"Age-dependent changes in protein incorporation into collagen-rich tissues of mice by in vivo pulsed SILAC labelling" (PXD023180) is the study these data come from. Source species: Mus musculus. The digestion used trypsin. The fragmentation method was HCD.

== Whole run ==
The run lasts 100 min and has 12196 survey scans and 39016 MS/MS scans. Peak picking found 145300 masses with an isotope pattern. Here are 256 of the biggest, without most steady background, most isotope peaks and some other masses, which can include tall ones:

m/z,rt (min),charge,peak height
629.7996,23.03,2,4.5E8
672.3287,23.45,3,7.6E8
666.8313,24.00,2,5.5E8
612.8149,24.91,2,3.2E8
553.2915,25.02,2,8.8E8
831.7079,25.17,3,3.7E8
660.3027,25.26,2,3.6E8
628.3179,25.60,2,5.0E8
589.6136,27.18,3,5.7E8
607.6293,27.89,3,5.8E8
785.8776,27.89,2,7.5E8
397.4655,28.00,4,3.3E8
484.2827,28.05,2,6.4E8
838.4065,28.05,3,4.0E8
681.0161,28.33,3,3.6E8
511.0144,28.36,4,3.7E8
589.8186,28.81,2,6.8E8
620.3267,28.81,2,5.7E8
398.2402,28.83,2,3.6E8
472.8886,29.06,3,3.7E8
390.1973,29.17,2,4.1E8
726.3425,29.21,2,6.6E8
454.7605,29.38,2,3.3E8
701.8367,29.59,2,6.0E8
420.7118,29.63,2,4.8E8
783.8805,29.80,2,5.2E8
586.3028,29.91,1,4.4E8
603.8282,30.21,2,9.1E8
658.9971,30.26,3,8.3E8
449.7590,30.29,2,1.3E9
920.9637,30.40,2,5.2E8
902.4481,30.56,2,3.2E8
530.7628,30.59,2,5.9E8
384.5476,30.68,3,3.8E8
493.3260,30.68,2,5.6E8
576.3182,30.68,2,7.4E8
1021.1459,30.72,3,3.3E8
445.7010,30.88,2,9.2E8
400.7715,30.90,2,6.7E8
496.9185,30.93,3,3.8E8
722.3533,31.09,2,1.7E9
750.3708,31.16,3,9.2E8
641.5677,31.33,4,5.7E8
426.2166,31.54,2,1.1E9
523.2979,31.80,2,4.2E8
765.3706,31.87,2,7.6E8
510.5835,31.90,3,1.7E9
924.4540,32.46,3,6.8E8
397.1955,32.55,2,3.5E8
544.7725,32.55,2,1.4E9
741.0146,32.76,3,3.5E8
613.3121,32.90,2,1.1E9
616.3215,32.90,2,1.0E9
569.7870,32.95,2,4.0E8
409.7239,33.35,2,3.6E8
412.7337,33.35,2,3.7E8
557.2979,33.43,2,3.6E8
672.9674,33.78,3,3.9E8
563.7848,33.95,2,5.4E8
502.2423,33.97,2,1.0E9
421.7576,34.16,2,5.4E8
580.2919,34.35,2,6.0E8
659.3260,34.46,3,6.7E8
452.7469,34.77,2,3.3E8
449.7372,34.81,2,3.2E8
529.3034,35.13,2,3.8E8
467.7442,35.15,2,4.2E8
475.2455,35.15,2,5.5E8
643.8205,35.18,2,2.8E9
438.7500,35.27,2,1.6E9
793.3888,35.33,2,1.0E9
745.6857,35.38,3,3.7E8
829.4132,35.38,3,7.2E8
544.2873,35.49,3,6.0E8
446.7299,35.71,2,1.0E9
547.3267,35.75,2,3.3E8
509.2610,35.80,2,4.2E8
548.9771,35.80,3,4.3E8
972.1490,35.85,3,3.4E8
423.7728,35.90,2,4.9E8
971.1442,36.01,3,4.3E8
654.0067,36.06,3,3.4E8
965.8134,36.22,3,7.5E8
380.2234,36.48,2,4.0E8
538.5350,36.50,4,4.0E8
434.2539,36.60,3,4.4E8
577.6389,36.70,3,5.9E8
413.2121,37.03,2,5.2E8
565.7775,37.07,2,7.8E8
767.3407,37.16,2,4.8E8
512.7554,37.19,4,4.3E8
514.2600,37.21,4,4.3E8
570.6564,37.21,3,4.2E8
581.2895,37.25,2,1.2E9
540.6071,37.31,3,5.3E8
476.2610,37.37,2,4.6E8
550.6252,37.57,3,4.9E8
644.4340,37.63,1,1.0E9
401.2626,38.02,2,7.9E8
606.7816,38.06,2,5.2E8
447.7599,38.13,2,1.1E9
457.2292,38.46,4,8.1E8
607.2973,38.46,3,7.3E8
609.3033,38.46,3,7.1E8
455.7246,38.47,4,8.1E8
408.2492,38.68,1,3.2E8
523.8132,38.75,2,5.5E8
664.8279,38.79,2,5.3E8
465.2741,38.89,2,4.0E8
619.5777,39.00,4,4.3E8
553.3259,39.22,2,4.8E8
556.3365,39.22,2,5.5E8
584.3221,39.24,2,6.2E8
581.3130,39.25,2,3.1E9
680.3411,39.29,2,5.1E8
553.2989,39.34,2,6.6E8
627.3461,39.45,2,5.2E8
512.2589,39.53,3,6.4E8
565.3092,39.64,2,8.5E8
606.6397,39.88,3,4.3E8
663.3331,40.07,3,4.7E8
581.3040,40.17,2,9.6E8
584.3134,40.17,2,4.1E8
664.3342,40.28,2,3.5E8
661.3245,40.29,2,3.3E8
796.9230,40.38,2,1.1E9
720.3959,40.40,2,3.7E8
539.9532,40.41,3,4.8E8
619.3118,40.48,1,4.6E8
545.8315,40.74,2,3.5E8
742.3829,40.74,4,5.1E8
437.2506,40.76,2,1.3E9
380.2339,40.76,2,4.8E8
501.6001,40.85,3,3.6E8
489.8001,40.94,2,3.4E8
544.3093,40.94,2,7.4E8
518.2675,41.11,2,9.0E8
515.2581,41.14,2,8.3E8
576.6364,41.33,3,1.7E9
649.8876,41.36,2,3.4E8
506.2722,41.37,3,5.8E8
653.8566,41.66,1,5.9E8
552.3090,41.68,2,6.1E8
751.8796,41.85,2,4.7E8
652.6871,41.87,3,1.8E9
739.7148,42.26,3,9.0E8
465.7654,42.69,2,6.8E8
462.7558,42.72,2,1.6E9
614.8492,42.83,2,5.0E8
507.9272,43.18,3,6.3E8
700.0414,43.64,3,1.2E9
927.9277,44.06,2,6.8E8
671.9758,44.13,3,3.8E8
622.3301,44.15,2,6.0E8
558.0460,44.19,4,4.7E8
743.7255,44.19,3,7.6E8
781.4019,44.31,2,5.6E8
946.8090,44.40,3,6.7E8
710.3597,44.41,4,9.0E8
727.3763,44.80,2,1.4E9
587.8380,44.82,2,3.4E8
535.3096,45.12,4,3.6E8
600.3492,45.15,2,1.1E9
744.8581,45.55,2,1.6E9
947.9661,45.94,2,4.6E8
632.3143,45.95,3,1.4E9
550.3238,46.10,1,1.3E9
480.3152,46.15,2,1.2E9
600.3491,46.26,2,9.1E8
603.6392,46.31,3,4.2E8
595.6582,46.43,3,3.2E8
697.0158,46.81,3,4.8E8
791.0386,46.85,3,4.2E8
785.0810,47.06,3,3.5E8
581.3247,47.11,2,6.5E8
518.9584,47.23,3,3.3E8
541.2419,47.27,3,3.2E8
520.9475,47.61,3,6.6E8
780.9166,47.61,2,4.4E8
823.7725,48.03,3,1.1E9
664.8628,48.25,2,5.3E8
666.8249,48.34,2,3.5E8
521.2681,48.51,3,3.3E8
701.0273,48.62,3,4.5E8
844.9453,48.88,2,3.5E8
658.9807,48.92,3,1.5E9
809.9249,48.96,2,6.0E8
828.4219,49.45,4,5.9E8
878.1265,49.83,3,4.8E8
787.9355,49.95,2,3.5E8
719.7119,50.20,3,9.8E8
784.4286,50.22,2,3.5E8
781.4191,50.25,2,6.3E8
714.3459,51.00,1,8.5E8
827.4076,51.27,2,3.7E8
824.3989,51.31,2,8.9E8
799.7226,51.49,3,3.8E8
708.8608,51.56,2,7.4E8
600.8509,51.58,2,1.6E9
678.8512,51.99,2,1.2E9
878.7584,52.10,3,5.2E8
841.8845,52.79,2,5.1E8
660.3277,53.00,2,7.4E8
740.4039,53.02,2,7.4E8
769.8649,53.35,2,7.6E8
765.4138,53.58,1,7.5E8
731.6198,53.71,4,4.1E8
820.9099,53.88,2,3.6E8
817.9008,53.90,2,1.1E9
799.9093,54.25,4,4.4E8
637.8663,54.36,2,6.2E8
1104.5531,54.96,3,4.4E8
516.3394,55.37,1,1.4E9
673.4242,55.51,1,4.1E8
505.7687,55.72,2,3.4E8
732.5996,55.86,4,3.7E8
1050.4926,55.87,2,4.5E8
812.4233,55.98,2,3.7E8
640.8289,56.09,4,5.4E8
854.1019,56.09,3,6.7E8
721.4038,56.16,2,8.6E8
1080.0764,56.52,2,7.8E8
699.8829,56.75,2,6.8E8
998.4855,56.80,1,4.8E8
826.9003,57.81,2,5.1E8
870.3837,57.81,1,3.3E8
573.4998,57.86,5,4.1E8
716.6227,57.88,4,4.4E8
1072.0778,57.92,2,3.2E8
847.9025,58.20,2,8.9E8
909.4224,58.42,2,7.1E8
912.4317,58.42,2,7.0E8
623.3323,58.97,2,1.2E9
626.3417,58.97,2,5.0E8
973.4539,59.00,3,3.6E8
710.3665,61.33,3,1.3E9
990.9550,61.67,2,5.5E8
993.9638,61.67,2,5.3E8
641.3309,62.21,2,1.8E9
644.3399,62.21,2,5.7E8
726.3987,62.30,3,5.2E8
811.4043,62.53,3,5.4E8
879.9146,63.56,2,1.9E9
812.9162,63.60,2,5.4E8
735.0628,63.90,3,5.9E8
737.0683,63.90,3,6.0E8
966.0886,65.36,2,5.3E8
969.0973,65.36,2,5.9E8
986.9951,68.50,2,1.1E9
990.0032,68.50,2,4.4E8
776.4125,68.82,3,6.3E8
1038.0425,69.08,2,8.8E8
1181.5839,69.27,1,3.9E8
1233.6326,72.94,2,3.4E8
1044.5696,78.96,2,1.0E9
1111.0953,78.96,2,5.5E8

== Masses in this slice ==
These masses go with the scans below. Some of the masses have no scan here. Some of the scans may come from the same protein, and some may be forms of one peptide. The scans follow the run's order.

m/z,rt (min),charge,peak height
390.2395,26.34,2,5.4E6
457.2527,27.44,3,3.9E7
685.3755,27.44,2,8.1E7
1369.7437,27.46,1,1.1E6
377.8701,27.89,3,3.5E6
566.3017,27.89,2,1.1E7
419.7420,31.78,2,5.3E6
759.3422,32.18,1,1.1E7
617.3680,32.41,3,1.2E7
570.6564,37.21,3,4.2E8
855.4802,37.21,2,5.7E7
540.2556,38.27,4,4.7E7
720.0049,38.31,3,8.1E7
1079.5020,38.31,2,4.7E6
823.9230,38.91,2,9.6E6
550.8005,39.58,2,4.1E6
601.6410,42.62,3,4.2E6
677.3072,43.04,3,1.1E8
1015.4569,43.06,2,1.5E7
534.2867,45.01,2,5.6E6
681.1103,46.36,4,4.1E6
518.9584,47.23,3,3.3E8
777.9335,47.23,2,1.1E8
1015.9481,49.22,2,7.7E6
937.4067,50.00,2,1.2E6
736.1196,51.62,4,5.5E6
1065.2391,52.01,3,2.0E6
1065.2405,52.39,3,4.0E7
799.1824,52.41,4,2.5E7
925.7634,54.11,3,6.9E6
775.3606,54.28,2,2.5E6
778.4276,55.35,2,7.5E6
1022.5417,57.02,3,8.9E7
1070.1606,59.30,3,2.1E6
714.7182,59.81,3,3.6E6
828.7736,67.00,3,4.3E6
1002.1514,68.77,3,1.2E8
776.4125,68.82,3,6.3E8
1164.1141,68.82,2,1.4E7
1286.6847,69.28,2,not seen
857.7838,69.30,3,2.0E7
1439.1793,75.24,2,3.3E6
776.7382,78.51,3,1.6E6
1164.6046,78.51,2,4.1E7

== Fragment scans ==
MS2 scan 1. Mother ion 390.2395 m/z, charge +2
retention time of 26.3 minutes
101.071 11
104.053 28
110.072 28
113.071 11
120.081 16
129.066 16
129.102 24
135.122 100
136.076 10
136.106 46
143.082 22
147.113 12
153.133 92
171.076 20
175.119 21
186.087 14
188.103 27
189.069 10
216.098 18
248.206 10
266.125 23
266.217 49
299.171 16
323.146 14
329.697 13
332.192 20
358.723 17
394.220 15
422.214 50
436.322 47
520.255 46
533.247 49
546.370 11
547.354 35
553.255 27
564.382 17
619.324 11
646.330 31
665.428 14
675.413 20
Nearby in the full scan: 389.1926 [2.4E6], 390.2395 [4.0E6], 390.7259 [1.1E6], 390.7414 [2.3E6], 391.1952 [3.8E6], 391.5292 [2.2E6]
Putative peptide: NTQGILK[+6.0201] (99%)
Fragment ions: 135.122 y1-H2O | 153.133 y1 | 266.217 y2 | 436.322 y4 | 136.106 y1-NH3 | 547.354 y5-NH3 | 188.103 a2 | 216.098 b2 | 564.382 y5 | 299.171 internal-QGI | 665.428 y6 | 101.071 Imm-Q | 248.206 y2-H2O

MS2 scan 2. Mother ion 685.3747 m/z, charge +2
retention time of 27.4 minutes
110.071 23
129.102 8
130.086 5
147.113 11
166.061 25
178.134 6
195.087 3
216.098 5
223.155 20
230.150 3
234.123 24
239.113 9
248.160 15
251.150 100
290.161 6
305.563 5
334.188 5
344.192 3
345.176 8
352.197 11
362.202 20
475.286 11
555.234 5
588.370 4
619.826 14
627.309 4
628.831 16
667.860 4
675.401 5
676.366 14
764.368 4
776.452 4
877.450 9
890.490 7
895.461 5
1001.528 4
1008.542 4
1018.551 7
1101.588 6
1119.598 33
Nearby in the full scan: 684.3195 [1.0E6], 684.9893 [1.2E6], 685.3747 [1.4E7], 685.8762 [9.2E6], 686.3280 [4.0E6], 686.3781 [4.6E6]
Putative peptide: LHTQNTSLINTK (99%)
Fragment ions: 251.150 b2 | 1119.598 y10 | 110.071 Imm-H | 362.202 y3 | 223.155 a2 | 628.831 y11 2+ | 248.160 y2 | 619.826 y11-H2O 2+ | 676.366 precursor-H2O 2+ | 147.113 y1 | 475.286 y4 | 352.197 b3 | 877.450 b8-H2O | 239.113 internal-HT | 129.102 y1-H2O | 345.176 y3-NH3 | 890.490 y8 | 1018.551 y9 | 1101.588 y10-H2O | 334.188 b3-H2O | 216.098 internal-NT | 895.461 b8 | 675.401 y6 | 130.086 y1-NH3 | 776.452 y7 | 588.370 y5 | 764.368 b7-H2O | 1008.542 b9 | 1001.528 y9-NH3 | 344.192 y3-H2O | 230.150 y2-H2O

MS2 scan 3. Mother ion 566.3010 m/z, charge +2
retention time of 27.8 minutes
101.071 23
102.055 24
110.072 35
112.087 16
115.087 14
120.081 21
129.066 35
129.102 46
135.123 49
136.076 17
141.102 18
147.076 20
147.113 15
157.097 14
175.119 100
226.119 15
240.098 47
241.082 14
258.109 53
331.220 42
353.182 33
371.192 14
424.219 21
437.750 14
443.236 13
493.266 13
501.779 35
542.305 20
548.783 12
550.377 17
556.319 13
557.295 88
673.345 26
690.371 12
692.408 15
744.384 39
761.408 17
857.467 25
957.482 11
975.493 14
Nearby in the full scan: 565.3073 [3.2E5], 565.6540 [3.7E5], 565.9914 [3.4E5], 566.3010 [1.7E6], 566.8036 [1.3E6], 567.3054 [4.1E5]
Putative peptide: EQLAMVERR (99%)
Fragment ions: 175.119 y1 | 557.295 precursor-H2O 2+ | 258.109 b2 | 240.098 b2-H2O | 331.220 y2 | 744.384 y6-NH3 | 501.779 y8 2+ | 353.182 b3-H2O | 673.345 y5-NH3 | 857.467 y7-NH3 | 102.055 a1 | 101.071 Imm-Q | 424.219 b4-H2O | 542.305 y4-NH3 | 761.408 y6 | 112.087 Imm-R-NH3 | 241.082 b2-NH3 | 437.750 y7 2+ | 371.192 b3 | 443.236 y3-NH3 | 493.266 y8-NH3 2+ | 690.371 y5 | 957.482 b8

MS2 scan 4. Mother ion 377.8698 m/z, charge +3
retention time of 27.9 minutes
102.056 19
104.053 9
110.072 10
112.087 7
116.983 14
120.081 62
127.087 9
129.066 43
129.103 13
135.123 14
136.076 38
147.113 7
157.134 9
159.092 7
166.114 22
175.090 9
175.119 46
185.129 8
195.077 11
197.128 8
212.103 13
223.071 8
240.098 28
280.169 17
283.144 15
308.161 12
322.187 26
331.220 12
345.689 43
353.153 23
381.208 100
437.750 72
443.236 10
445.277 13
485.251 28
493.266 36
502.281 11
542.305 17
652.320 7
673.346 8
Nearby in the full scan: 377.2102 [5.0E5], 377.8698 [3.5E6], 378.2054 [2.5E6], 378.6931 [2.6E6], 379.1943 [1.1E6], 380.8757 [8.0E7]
Same neutral mass as scan 3, in a different charge state and at about the same time. Shared peaks include scan 3's y1, y2 and y7 2+.
Putative peptide: EQLAMVERR (99%)
Fragment ions: 381.208 y6 2+ | 437.750 y7 2+ | 175.119 y1 | 345.689 y5 2+ | 493.266 y8-NH3 2+ | 240.098 b2-H2O | 166.114 y2 2+ | 102.056 a1 | 280.169 y4 2+ | 542.305 y4-NH3 | 331.220 y2 | 443.236 y3-NH3 | 104.053 Imm-M | 157.134 internal-LA-CO | 185.129 internal-LA | 673.346 y5-NH3 | 112.087 Imm-R-NH3

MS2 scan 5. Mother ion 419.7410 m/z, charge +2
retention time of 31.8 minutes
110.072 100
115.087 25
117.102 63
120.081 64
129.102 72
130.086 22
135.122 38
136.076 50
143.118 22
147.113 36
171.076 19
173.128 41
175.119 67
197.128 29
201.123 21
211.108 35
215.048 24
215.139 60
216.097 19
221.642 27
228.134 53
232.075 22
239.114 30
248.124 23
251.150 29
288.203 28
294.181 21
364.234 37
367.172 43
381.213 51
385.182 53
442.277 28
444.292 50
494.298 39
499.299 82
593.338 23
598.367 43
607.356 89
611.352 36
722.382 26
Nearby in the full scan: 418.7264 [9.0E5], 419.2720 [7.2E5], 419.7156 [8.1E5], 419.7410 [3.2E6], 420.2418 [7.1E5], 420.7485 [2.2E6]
Putative peptide: VQLLHTQ (90%)
Fragment ions: 110.072 Imm-H | 385.182 y3 | 228.134 b2 | 367.172 y3-H2O | 364.234 internal-LLH | 611.352 y5 | 211.108 b2-NH3 | 722.382 y6-NH3 | 248.124 y2 | 593.338 y5-H2O

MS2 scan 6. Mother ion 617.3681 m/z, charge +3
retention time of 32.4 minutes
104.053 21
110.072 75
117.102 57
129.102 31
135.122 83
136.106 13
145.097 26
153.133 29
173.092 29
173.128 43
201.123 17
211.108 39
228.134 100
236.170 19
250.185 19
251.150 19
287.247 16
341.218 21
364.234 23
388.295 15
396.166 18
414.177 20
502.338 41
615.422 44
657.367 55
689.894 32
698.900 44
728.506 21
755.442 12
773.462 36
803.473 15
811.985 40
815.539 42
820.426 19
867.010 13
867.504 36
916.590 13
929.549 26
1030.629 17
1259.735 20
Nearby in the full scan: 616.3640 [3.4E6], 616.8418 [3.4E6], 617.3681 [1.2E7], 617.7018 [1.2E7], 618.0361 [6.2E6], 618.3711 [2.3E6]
Putative peptide: VQLLHTQNTSLINTK[+6.0201]K[+6.0201] (99%)
Fragment ions: 228.134 b2 | 135.122 y1-H2O | 110.072 Imm-H | 615.422 y5 | 698.900 y12 2+ | 173.128 internal-SL-CO | 815.539 y7 | 502.338 y4 | 811.985 y14 2+ | 211.108 b2-NH3 | 867.504 y15-NH3 2+ | 689.894 y12-H2O 2+ | 153.133 y1 | 364.234 internal-LLH | 728.506 y6 | 341.218 b3 | 1259.735 y11 | 251.150 internal-LH | 236.170 internal-TK[+6.0201] | 201.123 internal-SL | 1030.629 y9 | 287.247 y2 | 388.295 y3 | 803.473 y14-NH3 2+ | 136.106 y1-NH3 | 916.590 y8 | 867.010 y15-H2O 2+ | 755.442 y13 2+

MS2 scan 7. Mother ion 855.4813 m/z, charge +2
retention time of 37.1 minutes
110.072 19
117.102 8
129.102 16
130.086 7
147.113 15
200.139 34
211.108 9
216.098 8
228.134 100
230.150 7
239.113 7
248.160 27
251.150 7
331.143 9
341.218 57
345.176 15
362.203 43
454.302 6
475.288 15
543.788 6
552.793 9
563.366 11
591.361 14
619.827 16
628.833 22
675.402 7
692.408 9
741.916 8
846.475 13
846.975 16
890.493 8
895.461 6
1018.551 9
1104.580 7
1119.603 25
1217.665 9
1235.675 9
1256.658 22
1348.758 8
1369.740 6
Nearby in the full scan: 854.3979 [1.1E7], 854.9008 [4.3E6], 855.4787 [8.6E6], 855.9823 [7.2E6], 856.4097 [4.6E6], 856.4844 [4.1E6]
Compared with scan 2, the neutral mass is about 340.21 Da heavier. Recurring here: scan 2's y2, y3, y4, y6, y8, y9, y10 and y11 2+. Moved by the same mass: that scan's b2 to 591.361 (b5 here), b3 to 692.408 (b6 here), b8 to 1235.675 (b11 here), b9 to 1348.758 (b12 here).
Putative peptide: VQLLHTQNTSLINTK (99%)
Fragment ions: 228.134 b2 | 341.218 b3 | 362.203 y3 | 200.139 a2 | 248.160 y2 | 1119.603 y10 | 628.833 y11 2+ | 1256.658 y11 | 110.072 Imm-H | 619.827 y11-H2O 2+ | 129.102 y1-H2O | 846.975 precursor-NH3 2+ | 147.113 y1 | 475.288 y4 | 345.176 y3-NH3 | 591.361 b5 | 846.475 precursor-H2O 2+ | 563.366 a5 | 1018.551 y9 | 552.793 b10-H2O 2+ | 1235.675 b11 | 1217.665 b11-H2O | 211.108 b2-NH3 | 692.408 b6 | 741.916 y13 2+ | 1348.758 b12 | 890.493 y8 | 216.098 internal-NT | 130.086 y1-NH3 | 1104.580 b10-H2O | 251.150 internal-LH | 675.402 y6 | 239.113 internal-HT | 230.150 y2-H2O | 454.302 b4 | 1369.740 y12

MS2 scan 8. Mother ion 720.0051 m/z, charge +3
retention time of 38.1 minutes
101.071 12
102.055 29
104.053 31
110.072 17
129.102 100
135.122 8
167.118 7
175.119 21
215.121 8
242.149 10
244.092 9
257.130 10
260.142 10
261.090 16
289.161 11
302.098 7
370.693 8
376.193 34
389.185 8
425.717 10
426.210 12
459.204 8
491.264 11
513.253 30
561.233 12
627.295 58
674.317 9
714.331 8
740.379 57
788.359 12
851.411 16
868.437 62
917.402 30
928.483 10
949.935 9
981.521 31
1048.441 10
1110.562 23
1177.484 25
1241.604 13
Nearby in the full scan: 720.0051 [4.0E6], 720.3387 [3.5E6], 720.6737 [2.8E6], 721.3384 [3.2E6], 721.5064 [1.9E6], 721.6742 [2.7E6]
Putative peptide: KMEGDLNEMEIQLNHSNR (99%)
Fragment ions: 868.437 y7 | 627.295 y5 | 740.379 y6 | 376.193 y3 | 104.053 Imm-M | 981.521 y8 | 513.253 y4 | 917.402 b8 | 102.055 Imm-E | 1177.484 b10 | 1110.562 y9 | 175.119 y1 | 110.072 Imm-H | 261.090 internal-ME | 851.411 y7-NH3 | 1241.604 y10 | 101.071 Imm-Q | 426.210 y7-NH3 2+ | 788.359 b7 | 561.233 b5 | 491.264 y8 2+ | 289.161 y2 | 260.142 b2 | 1048.441 b9 | 425.717 y7-H2O 2+ | 242.149 internal-IQ | 257.130 y4 2+ | 674.317 b6 | 244.092 internal-NE | 949.935 y16 2+ | 459.204 b8 2+ | 714.331 precursor-NH3 3+ | 370.693 y6 2+ | 389.185 b3 | 302.098 internal-EGD

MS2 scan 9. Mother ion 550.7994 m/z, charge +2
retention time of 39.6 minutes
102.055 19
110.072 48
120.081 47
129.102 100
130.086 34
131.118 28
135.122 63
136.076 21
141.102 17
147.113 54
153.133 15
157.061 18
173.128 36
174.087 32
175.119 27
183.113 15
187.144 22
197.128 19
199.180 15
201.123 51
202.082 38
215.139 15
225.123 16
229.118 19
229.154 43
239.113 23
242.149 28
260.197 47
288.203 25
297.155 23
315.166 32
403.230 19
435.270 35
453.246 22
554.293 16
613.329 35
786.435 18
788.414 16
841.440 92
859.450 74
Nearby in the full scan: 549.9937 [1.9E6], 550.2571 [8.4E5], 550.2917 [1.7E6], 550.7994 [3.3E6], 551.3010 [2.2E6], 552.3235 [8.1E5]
Putative peptide: LQAEIEELR (50%); LQAELEELR (50%)
The I/L forms fit the peaks equally well.
Fragment ions, assuming the first: 841.440 y7-H2O | 859.450 y7 | 242.149 b2 | 175.119 y1 | 288.203 y2 | 102.055 Imm-E | 788.414 y6 | 225.123 b2-NH3

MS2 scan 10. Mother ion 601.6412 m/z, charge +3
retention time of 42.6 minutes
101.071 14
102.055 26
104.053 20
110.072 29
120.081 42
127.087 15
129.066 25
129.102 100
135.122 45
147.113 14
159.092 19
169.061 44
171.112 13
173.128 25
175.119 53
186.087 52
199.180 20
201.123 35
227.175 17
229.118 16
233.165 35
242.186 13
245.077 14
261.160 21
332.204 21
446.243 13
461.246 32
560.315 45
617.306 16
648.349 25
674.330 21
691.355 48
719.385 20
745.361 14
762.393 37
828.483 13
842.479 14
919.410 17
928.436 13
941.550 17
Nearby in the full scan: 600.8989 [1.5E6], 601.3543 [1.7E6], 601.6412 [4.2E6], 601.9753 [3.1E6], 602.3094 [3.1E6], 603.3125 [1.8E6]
Putative peptide: GQEDLKEQLAMVER[+0.9840]R (90%)
Fragment ions: 175.119 y1 | 186.087 b2 | 691.355 y5 | 560.315 y4 | 169.061 b2-NH3 | 762.393 y6 | 461.246 y3 | 102.055 Imm-E | 674.330 y5-NH3 | 332.204 y2 | 104.053 Imm-M | 745.361 y6-NH3 | 101.071 Imm-Q | 928.436 b8

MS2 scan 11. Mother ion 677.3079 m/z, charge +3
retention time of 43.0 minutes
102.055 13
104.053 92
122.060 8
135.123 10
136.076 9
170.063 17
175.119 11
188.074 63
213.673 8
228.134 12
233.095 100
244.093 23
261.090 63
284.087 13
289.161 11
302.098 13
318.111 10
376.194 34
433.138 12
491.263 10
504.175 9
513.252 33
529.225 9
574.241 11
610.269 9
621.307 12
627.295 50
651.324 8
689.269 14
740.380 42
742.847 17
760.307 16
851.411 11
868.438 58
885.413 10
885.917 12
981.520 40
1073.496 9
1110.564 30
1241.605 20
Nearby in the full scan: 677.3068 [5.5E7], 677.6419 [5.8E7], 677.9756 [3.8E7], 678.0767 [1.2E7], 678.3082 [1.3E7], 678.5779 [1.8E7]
Compared with scan 8, this peptide measures about 128.09 Da lighter. Shared peaks include scan 8's y4, y5, y6, y7, y8, y8 2+, y9 and y10. Moved by the same mass: scan 8's b3 to 261.090 (b2 here), b5 to 433.138 (b4 here).
Putative peptide: MEGDLNEMEIQLNHSNR (99%)
Fragment ions: 233.095 a2 | 104.053 Imm-M | 261.090 b2 | 868.438 y7 | 627.295 y5 | 740.380 y6 | 981.520 y8 | 376.194 y3 | 513.252 y4 | 1110.564 y9 | 244.093 internal-NE | 1241.605 y10 | 742.847 y12 2+ | 284.087 internal-EGD-H2O | 102.055 Imm-E | 302.098 internal-EGD | 885.917 y15 2+ isotope | 433.138 b4 | 621.307 y10 2+ | 228.134 internal-LN | 851.411 y7-NH3 | 175.119 y1 | 289.161 y2 | 491.263 y8 2+ | 318.111 b3 | 885.413 y15 2+ | 610.269 y5-NH3 | 504.175 internal-NEME

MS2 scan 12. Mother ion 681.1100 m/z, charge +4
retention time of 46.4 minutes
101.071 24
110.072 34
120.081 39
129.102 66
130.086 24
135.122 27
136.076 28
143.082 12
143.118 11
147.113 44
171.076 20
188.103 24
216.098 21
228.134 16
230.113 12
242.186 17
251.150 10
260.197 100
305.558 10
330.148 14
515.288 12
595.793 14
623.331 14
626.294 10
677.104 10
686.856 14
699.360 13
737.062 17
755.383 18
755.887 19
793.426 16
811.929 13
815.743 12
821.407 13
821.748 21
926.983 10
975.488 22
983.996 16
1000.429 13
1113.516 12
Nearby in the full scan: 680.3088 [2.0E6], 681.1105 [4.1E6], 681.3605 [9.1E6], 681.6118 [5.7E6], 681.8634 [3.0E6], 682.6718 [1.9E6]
Putative peptide: NTQGILKDTQLHLDDALRGQEDLK (90%)
Fragment ions: 260.197 y2 | 129.102 y1-H2O | 147.113 y1 | 110.072 Imm-H | 101.071 Imm-Q | 130.086 y1-NH3 | 188.103 a2 | 975.488 y17-NH3 2+ | 216.098 b2 | 821.748 b22 3+ isotope | 755.887 y13 2+ isotope | 755.383 y13 2+ | 242.186 y2-H2O | 983.996 y17 2+ | 793.426 y21 3+ | 686.856 y12 2+ | 821.407 b22 3+ | 811.929 y14 2+ | 230.113 internal-TQ | 515.288 y9 2+ | 251.150 internal-LH

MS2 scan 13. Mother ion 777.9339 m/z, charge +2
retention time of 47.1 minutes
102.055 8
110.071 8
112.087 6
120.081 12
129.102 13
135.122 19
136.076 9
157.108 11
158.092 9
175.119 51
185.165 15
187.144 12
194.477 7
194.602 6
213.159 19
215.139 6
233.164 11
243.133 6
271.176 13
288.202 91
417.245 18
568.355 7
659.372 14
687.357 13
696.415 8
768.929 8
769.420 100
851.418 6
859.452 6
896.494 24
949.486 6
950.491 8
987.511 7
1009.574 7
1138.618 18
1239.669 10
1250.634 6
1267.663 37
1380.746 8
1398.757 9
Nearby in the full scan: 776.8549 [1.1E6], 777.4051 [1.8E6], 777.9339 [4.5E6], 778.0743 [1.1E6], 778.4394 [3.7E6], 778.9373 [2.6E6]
Putative peptide: RANLLQAEIEELR (99%)
Fragment ions: 769.420 precursor-NH3 2+ | 288.202 y2 | 175.119 y1 | 1267.663 b11 | 896.494 b8 | 1138.618 b10 | 417.245 y3 | 659.372 y5 | 271.176 y2-NH3 | 157.108 y1-H2O | 1239.669 a11 | 158.092 y1-NH3 | 1398.757 y12 | 768.929 precursor-H2O 2+ | 102.055 Imm-E | 696.415 b6 | 1380.746 b12 | 987.511 y8 | 568.355 b5 | 1009.574 b9 | 112.087 Imm-R-NH3 | 1250.634 b11-NH3 | 859.452 y7 | 215.139 internal-EI-CO | 243.133 internal-EI

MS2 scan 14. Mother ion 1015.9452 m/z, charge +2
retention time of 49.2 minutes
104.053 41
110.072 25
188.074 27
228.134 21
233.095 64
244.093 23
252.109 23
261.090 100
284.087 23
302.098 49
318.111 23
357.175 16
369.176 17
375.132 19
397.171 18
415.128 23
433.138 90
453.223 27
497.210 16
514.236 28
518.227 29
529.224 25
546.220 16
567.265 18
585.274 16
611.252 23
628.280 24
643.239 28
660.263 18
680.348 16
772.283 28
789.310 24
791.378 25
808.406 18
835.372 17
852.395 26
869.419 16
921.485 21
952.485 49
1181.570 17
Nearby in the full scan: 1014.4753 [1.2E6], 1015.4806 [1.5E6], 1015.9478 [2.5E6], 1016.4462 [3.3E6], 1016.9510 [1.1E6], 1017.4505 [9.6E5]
Compared with scan 11, the neutral mass is about 0.97 Da heavier. Recurring here: that scan's b2, b3 and b4. Shifted by that mass: that scan's y4 to 514.236, y5 to 628.280, y7 to 869.419.
Putative peptide: MEGDLNEMEIQLNHSNR[+0.9840] (80%); MEGDLNEMEIQLNHSN[+0.9840]R (5%)
The fragments leave the site open.
Fragment ions, assuming the first: 261.090 b2 | 433.138 b4 | 233.095 a2 | 302.098 internal-EGD | 104.053 Imm-M | 518.227 a5 | 772.283 b7-NH3 | 514.236 y4 | 643.239 b6-NH3 | 852.395 y7-NH3 | 110.072 Imm-H | 789.310 b7 | 628.280 y5 | 284.087 internal-EGD-H2O | 244.093 internal-NE | 611.252 y5-NH3 | 252.109 internal-NH | 318.111 b3 | 415.128 b4-H2O | 228.134 internal-LN | 375.132 internal-NEM | 660.263 b6 | 357.175 internal-LNE | 546.220 b5 | 869.419 y7 | 497.210 y4-NH3

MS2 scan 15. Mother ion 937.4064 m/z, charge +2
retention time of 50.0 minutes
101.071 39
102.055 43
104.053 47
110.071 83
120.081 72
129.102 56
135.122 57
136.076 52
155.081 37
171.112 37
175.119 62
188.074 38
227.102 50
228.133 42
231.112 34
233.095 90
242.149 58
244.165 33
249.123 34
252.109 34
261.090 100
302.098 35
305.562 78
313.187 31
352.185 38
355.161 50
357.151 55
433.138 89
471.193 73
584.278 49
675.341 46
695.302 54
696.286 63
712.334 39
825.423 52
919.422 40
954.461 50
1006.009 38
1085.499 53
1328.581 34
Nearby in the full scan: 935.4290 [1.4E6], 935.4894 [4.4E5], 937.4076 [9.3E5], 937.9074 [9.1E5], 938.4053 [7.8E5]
Compared with scan 11, the neutral mass is about 156.10 Da lighter. Recurring here: scan 11's b2 and b4. Shifted by that mass: scan 11's y4 to 357.151 (y3 here), y5 to 471.193 (y4 here), y6 to 584.278 (y5 here), y7 to 712.334 (y6 here), y8 to 825.423 (y7 here).
Putative peptide: MEGDLNEMEIQLNHSN (99%)
Fragment ions: 261.090 b2 | 233.095 a2 | 433.138 b4 | 110.071 Imm-H | 471.193 y4 | 242.149 internal-IQ | 357.151 y3 | 695.302 y6-NH3 | 1085.499 y9 | 825.423 y7 | 954.461 y8 | 584.278 y5 | 104.053 Imm-M | 102.055 Imm-E | 228.133 internal-LN | 712.334 y6 | 101.071 Imm-Q | 302.098 internal-EGD | 1328.581 y11 | 252.109 internal-NH

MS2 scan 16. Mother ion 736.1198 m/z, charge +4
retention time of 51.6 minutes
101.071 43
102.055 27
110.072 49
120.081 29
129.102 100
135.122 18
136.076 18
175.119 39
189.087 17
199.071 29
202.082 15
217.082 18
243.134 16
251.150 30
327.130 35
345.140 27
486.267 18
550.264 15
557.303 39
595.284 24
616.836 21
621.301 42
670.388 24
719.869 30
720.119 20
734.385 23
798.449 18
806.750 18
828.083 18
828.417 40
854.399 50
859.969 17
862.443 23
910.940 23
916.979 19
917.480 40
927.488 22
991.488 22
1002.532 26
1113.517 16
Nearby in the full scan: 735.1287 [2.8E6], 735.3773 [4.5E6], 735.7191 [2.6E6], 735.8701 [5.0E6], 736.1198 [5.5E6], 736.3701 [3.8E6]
Putative peptide: DTQLHLDDALRGQEDLKEQLAM[+15.9949]VER via the M+2 peak (99%)
Fragment ions: 854.399 b15 2+ | 110.072 Imm-H | 101.071 Imm-Q | 621.301 y5 | 828.417 y21 3+ isotope | 175.119 y1 | 557.303 y5-CH4SO | 327.130 b3-H2O | 251.150 internal-LH | 199.071 b2-H2O | 102.055 Imm-E | 345.140 b3 | 670.388 y6-CH4SO | 595.284 b5 | 734.385 y6 | 862.443 y7 | 910.940 b16 2+ | 991.488 y8 | 927.488 y8-CH4SO | 616.836 y10 2+ | 217.082 b2 | 828.083 y21 3+ | 798.449 y7-CH4SO | 486.267 y4-CH4SO | 189.087 a2 | 550.264 y4

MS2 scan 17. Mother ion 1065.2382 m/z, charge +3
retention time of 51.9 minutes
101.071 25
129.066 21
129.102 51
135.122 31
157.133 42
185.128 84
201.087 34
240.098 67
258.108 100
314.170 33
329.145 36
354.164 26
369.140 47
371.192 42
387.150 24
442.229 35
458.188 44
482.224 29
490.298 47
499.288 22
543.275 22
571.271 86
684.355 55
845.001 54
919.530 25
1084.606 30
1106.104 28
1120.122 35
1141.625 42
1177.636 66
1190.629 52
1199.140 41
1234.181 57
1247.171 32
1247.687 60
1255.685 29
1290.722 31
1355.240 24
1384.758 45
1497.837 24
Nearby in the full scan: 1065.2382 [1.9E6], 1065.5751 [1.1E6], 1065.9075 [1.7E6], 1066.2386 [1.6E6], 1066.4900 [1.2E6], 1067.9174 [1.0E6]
Putative peptide: IAEQELLDASER[+0.9840]VQLLHTQNTSLINTKK (40%)
Fragment ions: 258.108 internal-EQ | 571.271 b5 | 185.128 b2 | 240.098 internal-EQ-H2O | 1247.687 y11 | 684.355 b6 | 1190.629 y21-NH3 2+ | 129.102 y1-H2O | 369.140 internal-EQE-H2O | 490.298 y4 | 1384.758 y12 | 458.188 internal-AEQE | 371.192 internal-QEL | 157.133 a2 | 1141.625 y20 2+ | 1199.140 y21 2+ | 329.145 internal-AEQ | 442.229 b4 | 201.087 internal-AE | 314.170 b3 | 1247.171 y22-NH3 2+ | 1255.685 y22 2+ | 1106.104 y19 2+ | 101.071 Imm-Q | 919.530 y16 2+ | 1497.837 y13 | 387.150 internal-EQE | 543.275 a5

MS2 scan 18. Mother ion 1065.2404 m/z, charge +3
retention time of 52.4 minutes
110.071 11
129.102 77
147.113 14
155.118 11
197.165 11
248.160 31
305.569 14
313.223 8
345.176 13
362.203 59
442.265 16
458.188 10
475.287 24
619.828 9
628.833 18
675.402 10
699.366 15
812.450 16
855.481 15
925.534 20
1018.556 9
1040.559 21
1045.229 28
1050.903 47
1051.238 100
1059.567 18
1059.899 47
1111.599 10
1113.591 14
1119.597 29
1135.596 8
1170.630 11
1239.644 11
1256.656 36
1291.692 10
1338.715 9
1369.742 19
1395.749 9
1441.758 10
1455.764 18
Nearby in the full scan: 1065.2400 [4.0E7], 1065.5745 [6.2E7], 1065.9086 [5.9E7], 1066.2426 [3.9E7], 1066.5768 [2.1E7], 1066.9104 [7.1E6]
Compared with scan 7, this peptide measures about 1483.75 Da heavier. The peaks in common include that scan's y3, y4, y6, y9, y10, y11, y11 2+ and y12.
Putative peptide: KIAEQELLDASER[+0.9840]VQLLHTQNTSLINTK (85%)
Fragment ions: 129.102 y1-H2O | 362.203 y3 | 1059.899 precursor-NH3 3+ isotope | 1256.656 y11 | 248.160 y2 | 1119.597 y10 | 475.287 y4 | 1040.559 b9 | 925.534 b8 | 1369.742 y12 | 628.833 y11 2+ | 1059.567 precursor-NH3 3+ | 812.450 b7 | 442.265 b4 | 855.481 y15 2+ | 699.366 b6 | 147.113 y1 | 345.176 y3-NH3 | 110.071 Imm-H | 1111.599 b10 | 458.188 internal-AEQE | 675.402 y6 | 619.828 y11-H2O 2+ | 1018.556 y9 | 313.223 b3

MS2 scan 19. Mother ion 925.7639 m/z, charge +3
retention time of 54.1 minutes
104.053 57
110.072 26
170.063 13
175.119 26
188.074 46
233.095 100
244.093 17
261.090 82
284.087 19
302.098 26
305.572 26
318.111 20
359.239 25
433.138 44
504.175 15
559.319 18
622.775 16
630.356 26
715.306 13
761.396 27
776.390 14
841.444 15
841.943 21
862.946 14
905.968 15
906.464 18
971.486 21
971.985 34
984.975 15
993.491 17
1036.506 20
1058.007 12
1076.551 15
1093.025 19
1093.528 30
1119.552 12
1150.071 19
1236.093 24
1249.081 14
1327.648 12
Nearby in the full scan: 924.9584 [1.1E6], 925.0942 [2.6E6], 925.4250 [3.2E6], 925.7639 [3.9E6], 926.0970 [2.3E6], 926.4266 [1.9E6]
Putative peptide: MEGDLNEMEIQLNHSN[+0.9840]RMAAEALR via the M+2 peak (65%); MEGDLNEMEIQLN[+0.9840]HSNRMAAEALR via the M+2 peak (20%); MEGDLNEMEIQ[+0.9840]LNHSNRMAAEALR via the M+2 peak (5%)
Fragment ions, assuming the first: 233.095 a2 | 261.090 b2 | 104.053 Imm-M | 433.138 b4 | 761.396 y7 | 630.356 y6 | 302.098 internal-EGD | 110.072 Imm-H | 175.119 y1 | 359.239 y3 | 318.111 b3 | 284.087 internal-EGD-H2O | 559.319 y5 | 244.093 internal-NE | 504.175 internal-NEME | 862.946 y15 2+ | 1119.552 y10

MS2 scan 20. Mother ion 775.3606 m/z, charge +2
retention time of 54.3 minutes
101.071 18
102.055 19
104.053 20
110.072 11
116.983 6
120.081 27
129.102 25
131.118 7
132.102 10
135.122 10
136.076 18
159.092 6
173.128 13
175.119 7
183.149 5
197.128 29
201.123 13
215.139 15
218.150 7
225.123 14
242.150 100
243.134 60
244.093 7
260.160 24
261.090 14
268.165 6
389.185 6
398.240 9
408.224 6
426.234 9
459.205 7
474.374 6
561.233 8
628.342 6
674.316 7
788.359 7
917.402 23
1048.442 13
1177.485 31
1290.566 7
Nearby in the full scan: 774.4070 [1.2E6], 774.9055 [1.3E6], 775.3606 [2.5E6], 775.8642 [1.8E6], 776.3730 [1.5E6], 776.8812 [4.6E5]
Relative to scan 8, the neutral mass is about 608.29 Da lighter. Shared peaks include that scan's b3, b5, b6, b7, b8, b8 2+, b9 and b10.
Putative peptide: KMEGDLNEMEIQL (90%)
Fragment ions: 242.150 y2-H2O | 243.134 y2-NH3 | 1177.485 b10 | 260.160 y2 | 917.402 b8 | 104.053 Imm-M | 102.055 Imm-E | 101.071 Imm-Q | 1048.442 b9 | 132.102 y1 | 561.233 b5 | 788.359 b7 | 1290.566 b11 | 674.316 b6 | 459.205 b8 2+ | 389.185 b3

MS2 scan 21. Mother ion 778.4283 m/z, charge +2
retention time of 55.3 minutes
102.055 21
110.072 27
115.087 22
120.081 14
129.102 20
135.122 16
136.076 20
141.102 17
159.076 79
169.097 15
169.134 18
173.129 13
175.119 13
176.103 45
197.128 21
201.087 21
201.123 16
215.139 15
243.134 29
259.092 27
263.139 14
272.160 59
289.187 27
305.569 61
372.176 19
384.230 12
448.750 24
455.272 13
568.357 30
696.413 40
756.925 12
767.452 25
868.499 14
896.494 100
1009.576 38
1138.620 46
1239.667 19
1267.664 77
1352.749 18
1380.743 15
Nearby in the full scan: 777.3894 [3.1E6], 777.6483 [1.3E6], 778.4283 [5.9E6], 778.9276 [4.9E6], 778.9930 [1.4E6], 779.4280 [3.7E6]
Compared with scan 13, the neutral mass is about 0.99 Da heavier. The peaks in common include scan 13's b5, b6, b8, b9, b10, b11 and b12. Shifted by that mass: that scan's y1 to 176.103, y2 to 289.187.
Putative peptide: RANLLQAEIEELR[+0.9840] (90%)
Fragment ions: 896.494 b8 | 159.076 y1-NH3 | 1267.664 b11 | 272.160 y2-NH3 | 1138.620 b10 | 176.103 y1 | 696.413 b6 | 1009.576 b9 | 568.357 b5 | 243.134 internal-EI | 259.092 internal-EE | 289.187 y2 | 767.452 b7 | 448.750 b8 2+ | 102.055 Imm-E | 201.087 internal-AE | 372.176 internal-EIE | 1239.667 a11 | 1352.749 a12 | 1380.743 b12 | 215.139 internal-EI-CO | 868.499 a8 | 455.272 b4 | 384.230 b7 2+

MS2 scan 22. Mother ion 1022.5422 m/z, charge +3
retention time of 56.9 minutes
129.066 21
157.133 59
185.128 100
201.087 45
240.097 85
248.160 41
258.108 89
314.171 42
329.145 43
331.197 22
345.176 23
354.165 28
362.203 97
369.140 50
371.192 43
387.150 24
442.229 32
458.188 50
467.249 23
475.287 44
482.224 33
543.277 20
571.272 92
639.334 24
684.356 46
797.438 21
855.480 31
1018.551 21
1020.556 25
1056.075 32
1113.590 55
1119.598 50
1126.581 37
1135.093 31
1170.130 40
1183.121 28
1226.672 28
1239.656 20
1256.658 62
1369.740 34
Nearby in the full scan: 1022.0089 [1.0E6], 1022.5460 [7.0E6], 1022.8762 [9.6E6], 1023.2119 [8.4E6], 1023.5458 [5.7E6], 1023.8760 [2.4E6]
Against scan 18, the neutral mass is about 128.09 Da lighter. The peaks in common include scan 18's y2, y3, y4, y9, y10, y11, y12 and y15 2+. Shifted by that mass: scan 18's b3 to 185.128 (b2 here), b4 to 314.171 (b3 here), b6 to 571.272 (b5 here), b7 to 684.356 (b6 here), b8 to 797.438 (b7 here).
Putative peptide: IAEQELLDASER[+0.9840]VQLLHTQNTSLINTK (90%)
Fragment ions: 185.128 b2 | 362.203 y3 | 571.272 b5 | 258.108 internal-EQ | 240.097 internal-EQ-H2O | 1256.658 y11 | 157.133 a2 | 458.188 internal-AEQE | 1119.598 y10 | 369.140 internal-EQE-H2O | 684.356 b6 | 201.087 internal-AE | 475.287 y4 | 371.192 internal-QEL | 329.145 internal-AEQ | 314.171 b3 | 248.160 y2 | 1126.581 y20-NH3 2+ | 1369.740 y12 | 442.229 b4 | 1135.093 y20 2+ | 855.480 y15 2+ | 1183.121 y21-NH3 2+ | 387.150 internal-EQE | 345.176 y3-NH3 | 797.438 b7 | 1018.551 y9 | 543.277 a5

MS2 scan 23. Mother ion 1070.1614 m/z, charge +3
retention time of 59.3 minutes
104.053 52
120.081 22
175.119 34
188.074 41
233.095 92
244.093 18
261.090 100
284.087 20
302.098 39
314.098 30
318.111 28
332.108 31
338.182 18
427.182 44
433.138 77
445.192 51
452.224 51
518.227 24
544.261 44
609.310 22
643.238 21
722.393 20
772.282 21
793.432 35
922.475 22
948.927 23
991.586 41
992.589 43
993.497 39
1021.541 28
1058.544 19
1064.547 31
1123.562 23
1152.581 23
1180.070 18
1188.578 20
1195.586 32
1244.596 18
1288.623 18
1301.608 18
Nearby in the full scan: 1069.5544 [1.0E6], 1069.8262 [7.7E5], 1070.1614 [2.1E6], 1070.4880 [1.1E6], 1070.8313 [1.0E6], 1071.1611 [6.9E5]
Putative peptide: MEGDLNEMEIQLNHSNRMAAEALRN[+0.9840]YR via the M+2 peak (90%)
Fragment ions: 261.090 b2 | 233.095 a2 | 433.138 b4 | 104.053 Imm-M | 452.224 internal-LNHS | 302.098 internal-EGD | 793.432 y6 | 175.119 y1 | 1195.586 y10 | 1064.547 y9 | 318.111 b3 | 922.475 y7 | 609.310 y4 | 772.282 b7-NH3 | 643.238 b6-NH3 | 722.393 y5 | 284.087 internal-EGD-H2O | 244.093 internal-NE | 338.182 y2

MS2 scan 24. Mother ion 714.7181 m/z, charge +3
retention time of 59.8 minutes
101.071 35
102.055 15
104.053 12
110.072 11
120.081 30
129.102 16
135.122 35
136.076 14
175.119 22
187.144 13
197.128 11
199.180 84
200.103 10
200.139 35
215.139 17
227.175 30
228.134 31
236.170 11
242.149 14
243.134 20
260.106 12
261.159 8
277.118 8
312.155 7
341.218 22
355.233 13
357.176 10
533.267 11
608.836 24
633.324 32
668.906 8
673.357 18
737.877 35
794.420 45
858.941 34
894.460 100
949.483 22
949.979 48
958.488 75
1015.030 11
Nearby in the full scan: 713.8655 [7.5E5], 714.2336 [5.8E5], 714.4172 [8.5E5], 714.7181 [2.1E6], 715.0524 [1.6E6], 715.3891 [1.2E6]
Putative peptide: LLQAEIEELRATLEQTER (99%)
Fragment ions: 894.460 y15 2+ | 199.180 a2 | 958.488 y16 2+ | 949.979 y16-NH3 2+ | 794.420 y13 2+ | 737.877 y12 2+ | 101.071 Imm-Q | 858.941 y14 2+ | 227.175 b2 | 608.836 y10 2+ | 175.119 y1 | 949.483 y16-H2O 2+ | 243.134 internal-EI | 673.357 y11 2+ | 215.139 internal-TL | 102.055 Imm-E | 242.149 internal-LQ | 355.233 b3 | 187.144 internal-TL-CO | 533.267 y4 | 197.128 internal-TL-H2O | 1015.030 y17 2+ | 200.103 internal-QA

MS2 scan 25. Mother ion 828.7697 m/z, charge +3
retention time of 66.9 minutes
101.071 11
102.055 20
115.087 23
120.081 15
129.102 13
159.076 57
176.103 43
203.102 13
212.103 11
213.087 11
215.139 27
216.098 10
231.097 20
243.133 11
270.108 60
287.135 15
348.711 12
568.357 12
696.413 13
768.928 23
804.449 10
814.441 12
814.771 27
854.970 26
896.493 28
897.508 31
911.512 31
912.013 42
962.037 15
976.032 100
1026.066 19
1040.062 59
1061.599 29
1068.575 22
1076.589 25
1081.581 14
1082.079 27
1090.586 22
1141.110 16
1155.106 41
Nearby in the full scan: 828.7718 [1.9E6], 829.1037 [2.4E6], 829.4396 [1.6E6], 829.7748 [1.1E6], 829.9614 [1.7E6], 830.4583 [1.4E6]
Compared with scan 21, this peptide measures about 928.45 Da heavier. The peaks in common include that scan's b5, b6, b8 and y1.
Putative peptide: RANLLQAEIEELRATLEQTER[+0.9840] (90%)
Fragment ions: 976.032 b17 2+ | 1040.062 b18 2+ | 159.076 y1-NH3 | 176.103 y1 | 912.013 b16 2+ isotope | 1155.106 b20 2+ | 911.512 b16 2+ | 896.493 b8 | 215.139 internal-TL | 1082.079 b19-NH3 2+ | 854.970 b15 2+ | 768.928 b13 2+ | 1090.586 b19 2+ | 231.097 internal-TE | 102.055 Imm-E | 287.135 y2-H2O | 1081.581 b19-H2O 2+ | 696.413 b6 | 203.102 internal-TE-CO | 568.357 b5 | 348.711 b6 2+ | 213.087 internal-TE-H2O | 101.071 Imm-Q | 243.133 internal-EI | 804.449 b14 2+

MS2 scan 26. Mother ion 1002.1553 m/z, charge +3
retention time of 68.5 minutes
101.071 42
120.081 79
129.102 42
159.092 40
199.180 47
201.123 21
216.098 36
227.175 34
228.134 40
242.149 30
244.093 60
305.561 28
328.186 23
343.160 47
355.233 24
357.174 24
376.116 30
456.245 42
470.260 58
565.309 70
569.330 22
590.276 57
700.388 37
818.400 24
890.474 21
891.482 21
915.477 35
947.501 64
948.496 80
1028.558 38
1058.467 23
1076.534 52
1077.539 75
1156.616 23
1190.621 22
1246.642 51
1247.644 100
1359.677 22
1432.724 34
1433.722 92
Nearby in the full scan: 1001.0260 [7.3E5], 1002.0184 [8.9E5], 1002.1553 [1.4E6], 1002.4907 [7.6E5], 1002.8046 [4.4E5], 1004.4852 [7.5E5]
Putative peptide: KLETDISQIQGEMEDIVQEAR[+0.9840]NAEEK (40%)
Fragment ions: 590.276 y5 | 101.071 Imm-Q | 129.102 y1-H2O | 1028.558 b9 | 700.388 b6 | 915.477 b8 | 818.400 y7 | 1058.467 y9-NH3 | 1156.616 b10

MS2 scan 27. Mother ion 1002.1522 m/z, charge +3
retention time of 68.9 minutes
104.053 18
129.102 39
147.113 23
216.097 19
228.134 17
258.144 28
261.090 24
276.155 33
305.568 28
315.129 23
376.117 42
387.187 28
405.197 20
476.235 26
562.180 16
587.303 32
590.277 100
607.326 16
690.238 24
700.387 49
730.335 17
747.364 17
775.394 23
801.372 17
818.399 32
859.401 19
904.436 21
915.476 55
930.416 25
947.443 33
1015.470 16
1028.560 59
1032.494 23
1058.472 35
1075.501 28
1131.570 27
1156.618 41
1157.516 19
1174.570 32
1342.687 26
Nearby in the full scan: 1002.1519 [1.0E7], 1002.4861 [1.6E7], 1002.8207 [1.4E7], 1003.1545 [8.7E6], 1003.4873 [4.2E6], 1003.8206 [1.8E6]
Putative peptide: KLETDISQIQGEMEDIVQEAR[+0.9840]NAEEK (90%)
Fragment ions: 590.277 y5 | 1028.560 b9 | 915.476 b8 | 700.387 b6 | 376.117 internal-MED | 1156.618 b10 | 129.102 y1-H2O | 1058.472 y9-NH3 | 276.155 y2 | 947.443 y8 | 587.303 b5 | 1174.570 y10 | 818.399 y7 | 1075.501 y9 | 258.144 y2-H2O | 387.187 y3-H2O | 476.235 y4 | 1342.687 b12 | 930.416 y8-NH3 | 261.090 internal-EM | 147.113 y1 | 315.129 internal-QGE | 405.197 y3 | 859.401 b15 2+ | 216.097 internal-SQ | 104.053 Imm-M | 228.134 internal-VQ | 747.364 y6 | 801.372 y7-NH3 | 730.335 y6-NH3 | 607.326 b11 2+

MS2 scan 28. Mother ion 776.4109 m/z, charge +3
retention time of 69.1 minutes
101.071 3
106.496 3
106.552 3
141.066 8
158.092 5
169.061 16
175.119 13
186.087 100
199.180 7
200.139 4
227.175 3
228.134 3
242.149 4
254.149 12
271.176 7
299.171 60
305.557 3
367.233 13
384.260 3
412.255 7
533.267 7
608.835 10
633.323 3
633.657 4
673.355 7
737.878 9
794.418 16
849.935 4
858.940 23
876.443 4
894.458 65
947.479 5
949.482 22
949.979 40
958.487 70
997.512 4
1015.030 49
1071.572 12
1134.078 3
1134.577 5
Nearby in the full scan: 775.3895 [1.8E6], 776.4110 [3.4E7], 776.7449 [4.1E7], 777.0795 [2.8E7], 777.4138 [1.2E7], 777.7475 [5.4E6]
Against scan 24, the neutral mass is about 185.08 Da heavier. Shared peaks include that scan's y10 2+, y11 2+, y12 2+, y13 2+, y14 2+, y15 2+, y16 2+ and y17 2+. Shifted by that mass: scan 24's b2 to 412.255 (b4 here).
Putative peptide: ANLLQAEIEELRATLEQTER (99%)
Fragment ions: 186.087 b2 | 958.487 y16 2+ | 894.458 y15 2+ | 299.171 b3 | 1015.030 y17 2+ | 949.979 y16-NH3 2+ | 858.940 y14 2+ | 949.482 y16-H2O 2+ | 794.418 y13 2+ | 169.061 b2-NH3 | 175.119 y1 | 1071.572 y18 2+ | 608.835 y10 2+ | 737.878 y12 2+ | 673.355 y11 2+ | 412.255 b4 | 271.176 a3 | 533.267 y4 | 199.180 internal-LL-CO | 947.479 y8 | 158.092 a2 | 242.149 internal-LQ | 849.935 y14-H2O 2+ | 200.139 internal-NL-CO | 876.443 y7 | 384.260 a4 | 228.134 internal-NL | 101.071 Imm-Q | 227.175 internal-LL

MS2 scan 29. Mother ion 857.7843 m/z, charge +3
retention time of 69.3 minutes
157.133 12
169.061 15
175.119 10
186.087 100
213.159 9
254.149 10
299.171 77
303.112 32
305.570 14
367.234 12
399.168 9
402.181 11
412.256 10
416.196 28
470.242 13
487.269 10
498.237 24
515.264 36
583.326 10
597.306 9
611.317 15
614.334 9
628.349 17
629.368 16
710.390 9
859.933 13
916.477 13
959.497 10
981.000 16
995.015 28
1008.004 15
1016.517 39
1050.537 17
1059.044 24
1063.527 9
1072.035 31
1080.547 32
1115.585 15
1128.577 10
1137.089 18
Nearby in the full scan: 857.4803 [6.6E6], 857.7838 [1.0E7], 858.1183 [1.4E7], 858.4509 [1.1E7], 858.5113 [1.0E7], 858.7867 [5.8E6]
Putative peptide: ANLLQAEIEELR[+0.9840]ATLEQTERSR (35%)
Fragment ions: 186.087 b2 | 299.171 b3 | 1016.517 y17 2+ | 1080.547 y18 2+ | 1072.035 y18-NH3 2+ | 1137.089 y19 2+ | 981.000 y16 2+ | 169.061 b2-NH3 | 1008.004 y17-NH3 2+ | 916.477 y15 2+ | 859.933 y14 2+ | 175.119 y1 | 412.256 b4 | 1128.577 y19-NH3 2+

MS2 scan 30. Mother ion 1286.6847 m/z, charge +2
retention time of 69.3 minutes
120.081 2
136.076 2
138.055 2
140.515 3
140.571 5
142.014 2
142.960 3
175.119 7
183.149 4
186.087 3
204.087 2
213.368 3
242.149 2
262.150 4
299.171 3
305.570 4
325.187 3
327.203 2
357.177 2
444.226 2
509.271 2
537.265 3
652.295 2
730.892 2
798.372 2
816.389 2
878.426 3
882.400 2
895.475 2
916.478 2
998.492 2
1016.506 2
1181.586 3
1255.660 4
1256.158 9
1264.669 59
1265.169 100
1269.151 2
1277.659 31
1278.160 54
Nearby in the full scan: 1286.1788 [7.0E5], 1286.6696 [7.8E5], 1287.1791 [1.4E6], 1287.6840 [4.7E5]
Putative peptide: ANLLQAEIEELRATLEQTERSR via the M+2 peak (45%); ANLLQAEIEELRATLEQ[+0.9840]TERSR via the M+1 peak (15%)
The 1 Da shift has two readings: isotope or deamidation.
Fragment ions, assuming the first: 175.119 y1 | 262.150 y2 | 186.087 b2 | 299.171 b3

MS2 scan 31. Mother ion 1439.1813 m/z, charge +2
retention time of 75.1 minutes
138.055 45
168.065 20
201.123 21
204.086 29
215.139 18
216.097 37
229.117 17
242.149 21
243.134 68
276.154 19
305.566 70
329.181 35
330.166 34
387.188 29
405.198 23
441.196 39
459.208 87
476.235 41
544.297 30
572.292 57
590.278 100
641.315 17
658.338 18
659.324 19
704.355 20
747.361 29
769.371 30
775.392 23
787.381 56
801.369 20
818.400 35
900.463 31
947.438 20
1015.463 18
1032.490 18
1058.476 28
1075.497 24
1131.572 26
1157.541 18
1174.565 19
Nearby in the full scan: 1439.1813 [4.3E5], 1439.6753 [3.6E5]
Putative peptide: LETDISQIQGEMEDIVQEARN[+0.9840]AEEK via the M+1 peak (90%)
Fragment ions: 459.208 b4 | 243.134 b2 | 572.292 b5 | 787.381 b7 | 476.235 y4 | 441.196 b4-H2O | 216.097 internal-SQ | 329.181 internal-ISQ | 818.400 y7 | 330.166 internal-TDI | 900.463 b8 | 544.297 a5 | 769.371 b7-H2O | 747.361 y6 | 387.188 y3-H2O | 1058.476 y9-NH3 | 1075.497 y9 | 405.198 y3 | 201.123 internal-IS | 242.149 internal-QI | 947.438 y8 | 801.369 y7-NH3 | 659.324 b6 | 276.154 y2 | 1174.565 y10 | 215.139 a2 | 1157.541 y10-NH3 | 641.315 b6-H2O | 229.117 internal-DI

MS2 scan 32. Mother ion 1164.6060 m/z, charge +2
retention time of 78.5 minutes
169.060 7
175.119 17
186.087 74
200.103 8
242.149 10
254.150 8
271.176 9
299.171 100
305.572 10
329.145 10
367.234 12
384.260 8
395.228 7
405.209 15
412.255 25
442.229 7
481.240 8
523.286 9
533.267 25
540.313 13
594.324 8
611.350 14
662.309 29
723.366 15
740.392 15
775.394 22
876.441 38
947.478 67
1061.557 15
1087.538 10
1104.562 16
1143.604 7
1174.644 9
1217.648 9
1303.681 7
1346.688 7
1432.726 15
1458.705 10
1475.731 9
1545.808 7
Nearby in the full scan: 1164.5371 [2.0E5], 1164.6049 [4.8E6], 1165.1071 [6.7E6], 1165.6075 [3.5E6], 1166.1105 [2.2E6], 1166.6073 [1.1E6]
Compared with scan 28, this peptide measures about 0.99 Da heavier. Shared peaks include scan 28's b2, b3, b4, y1, y4, y7 and y8.
Putative peptide: ANLLQAEIEELR[+0.9840]ATLEQTER (90%)
Fragment ions: 299.171 b3 | 186.087 b2 | 947.478 y8 | 876.441 y7 | 662.309 y5 | 412.255 b4 | 533.267 y4 | 775.394 y6 | 175.119 y1 | 1104.562 y9 | 405.209 y3 | 740.392 b7 | 723.366 b7-NH3 | 611.350 b6 | 540.313 b5 | 1458.705 y12-NH3 | 329.145 internal-QAE | 1087.538 y9-NH3 | 242.149 internal-LQ | 523.286 b5-NH3 | 1475.731 y12 | 271.176 a3 | 1217.648 y10 | 594.324 b6-NH3 | 384.260 a4 | 200.103 internal-QA | 442.229 internal-LQAE | 395.228 b4-NH3 | 169.060 b2-NH3 | 1346.688 y11

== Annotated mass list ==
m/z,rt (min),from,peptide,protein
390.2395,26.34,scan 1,NTQGILK[+6.0201],Myh1 (or a close relative)
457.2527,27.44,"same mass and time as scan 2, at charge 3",LHTQNTSLINTK,Myh1 (or a close relative)
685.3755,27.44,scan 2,LHTQNTSLINTK,Myh1 (or a close relative)
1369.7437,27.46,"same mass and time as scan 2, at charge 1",LHTQNTSLINTK,Myh1 (or a close relative)
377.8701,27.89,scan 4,EQLAMVERR,Myh1 (or a close relative)
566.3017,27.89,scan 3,EQLAMVERR,Myh1 (or a close relative)
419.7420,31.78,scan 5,VQLLHTQ,Myh1 (or a close relative)
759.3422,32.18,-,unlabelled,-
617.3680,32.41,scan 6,VQLLHTQNTSLINTK[+6.0201]K[+6.0201],Myh1 (or a close relative)
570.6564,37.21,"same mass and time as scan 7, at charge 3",VQLLHTQNTSLINTK,Myh1 (or a close relative)
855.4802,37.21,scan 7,VQLLHTQNTSLINTK,Myh1 (or a close relative)
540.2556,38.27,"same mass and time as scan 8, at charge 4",KMEGDLNEMEIQLNHSNR,Myh1 (or a close relative)
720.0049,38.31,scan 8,KMEGDLNEMEIQLNHSNR,Myh1 (or a close relative)
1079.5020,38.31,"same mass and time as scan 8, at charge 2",KMEGDLNEMEIQLNHSNR,Myh1 (or a close relative)
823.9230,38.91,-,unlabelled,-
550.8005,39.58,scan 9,LQAEIEELR (I or L uncertain),Myh1 (or a close relative)
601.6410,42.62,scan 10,GQEDLKEQLAMVER[+0.9840]R,Myh1 (or a close relative)
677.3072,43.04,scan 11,MEGDLNEMEIQLNHSNR,Myh1 (or a close relative)
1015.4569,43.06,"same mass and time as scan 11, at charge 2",MEGDLNEMEIQLNHSNR,Myh1 (or a close relative)
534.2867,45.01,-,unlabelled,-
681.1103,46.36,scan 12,NTQGILKDTQLHLDDALRGQEDLK,Myh1 (or a close relative)
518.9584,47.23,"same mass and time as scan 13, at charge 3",RANLLQAEIEELR,Myh1 (or a close relative)
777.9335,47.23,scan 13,RANLLQAEIEELR,Myh1 (or a close relative)
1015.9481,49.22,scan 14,MEGDLNEMEIQLNHSNR[+0.9840] (site uncertain),Myh1 (or a close relative)
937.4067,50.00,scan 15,MEGDLNEMEIQLNHSN,Myh1 (or a close relative)
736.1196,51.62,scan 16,DTQLHLDDALRGQEDLKEQLAM[+15.9949]VER via the M+2 peak,Myh1 (or a close relative)
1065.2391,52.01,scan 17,IAEQELLDASER[+0.9840]VQLLHTQNTSLINTKK (only a guess),"Myh1 (or a close relative), if the peptide is right"
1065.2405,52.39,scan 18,KIAEQELLDASER[+0.9840]VQLLHTQNTSLINTK,Myh1 (or a close relative)
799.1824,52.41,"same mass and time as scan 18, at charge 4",KIAEQELLDASER[+0.9840]VQLLHTQNTSLINTK,Myh1 (or a close relative)
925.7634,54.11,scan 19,MEGDLNEMEIQLNHSN[+0.9840]RMAAEALR via the M+2 peak (uncertain),Myh1 (or a close relative)
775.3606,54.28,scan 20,KMEGDLNEMEIQL,Myh1 (or a close relative)
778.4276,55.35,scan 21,RANLLQAEIEELR[+0.9840],Myh1 (or a close relative)
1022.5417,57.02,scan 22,IAEQELLDASER[+0.9840]VQLLHTQNTSLINTK,Myh1 (or a close relative)
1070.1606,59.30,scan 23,MEGDLNEMEIQLNHSNRMAAEALRN[+0.9840]YR via the M+2 peak,Myh1 (or a close relative)
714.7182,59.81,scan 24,LLQAEIEELRATLEQTER,Myh1 (or a close relative)
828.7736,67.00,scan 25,RANLLQAEIEELRATLEQTER[+0.9840],Myh1 (or a close relative)
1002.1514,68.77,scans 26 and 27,KLETDISQIQGEMEDIVQEAR[+0.9840]NAEEK,Myh1 (or a close relative)
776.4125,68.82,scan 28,ANLLQAEIEELRATLEQTER,Myh1 (or a close relative)
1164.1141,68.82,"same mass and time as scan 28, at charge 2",ANLLQAEIEELRATLEQTER,Myh1 (or a close relative)
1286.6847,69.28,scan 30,ANLLQAEIEELRATLEQTERSR via the M+2 peak (only a guess),"Myh1 (or a close relative), if the peptide is right"
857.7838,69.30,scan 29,ANLLQAEIEELR[+0.9840]ATLEQTERSR (only a guess),"Myh1 (or a close relative), if the peptide is right"
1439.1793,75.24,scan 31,LETDISQIQGEMEDIVQEARN[+0.9840]AEEK via the M+1 peak,Myh1 (or a close relative)
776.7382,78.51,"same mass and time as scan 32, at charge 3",ANLLQAEIEELR[+0.9840]ATLEQTER,Myh1 (or a close relative)
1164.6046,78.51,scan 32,ANLLQAEIEELR[+0.9840]ATLEQTER,Myh1 (or a close relative)

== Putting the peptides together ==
- Scans 1, 2, 3, 4, 5, 6, 7, 8, 9, 10, 11, 12, 13, 14, 15, 16, 18, 19, 20, 21, 22, 23, 24, 25, 27, 28, 31 and 32: 24 peptides of Myosin-1 (Myh1, Q5SX40). These scans cover residues 1624-1704 and 1707-1761 of its 1942 residues. Each could also come from a close relative. Scans 17, 26, 29 and 30 may belong here too.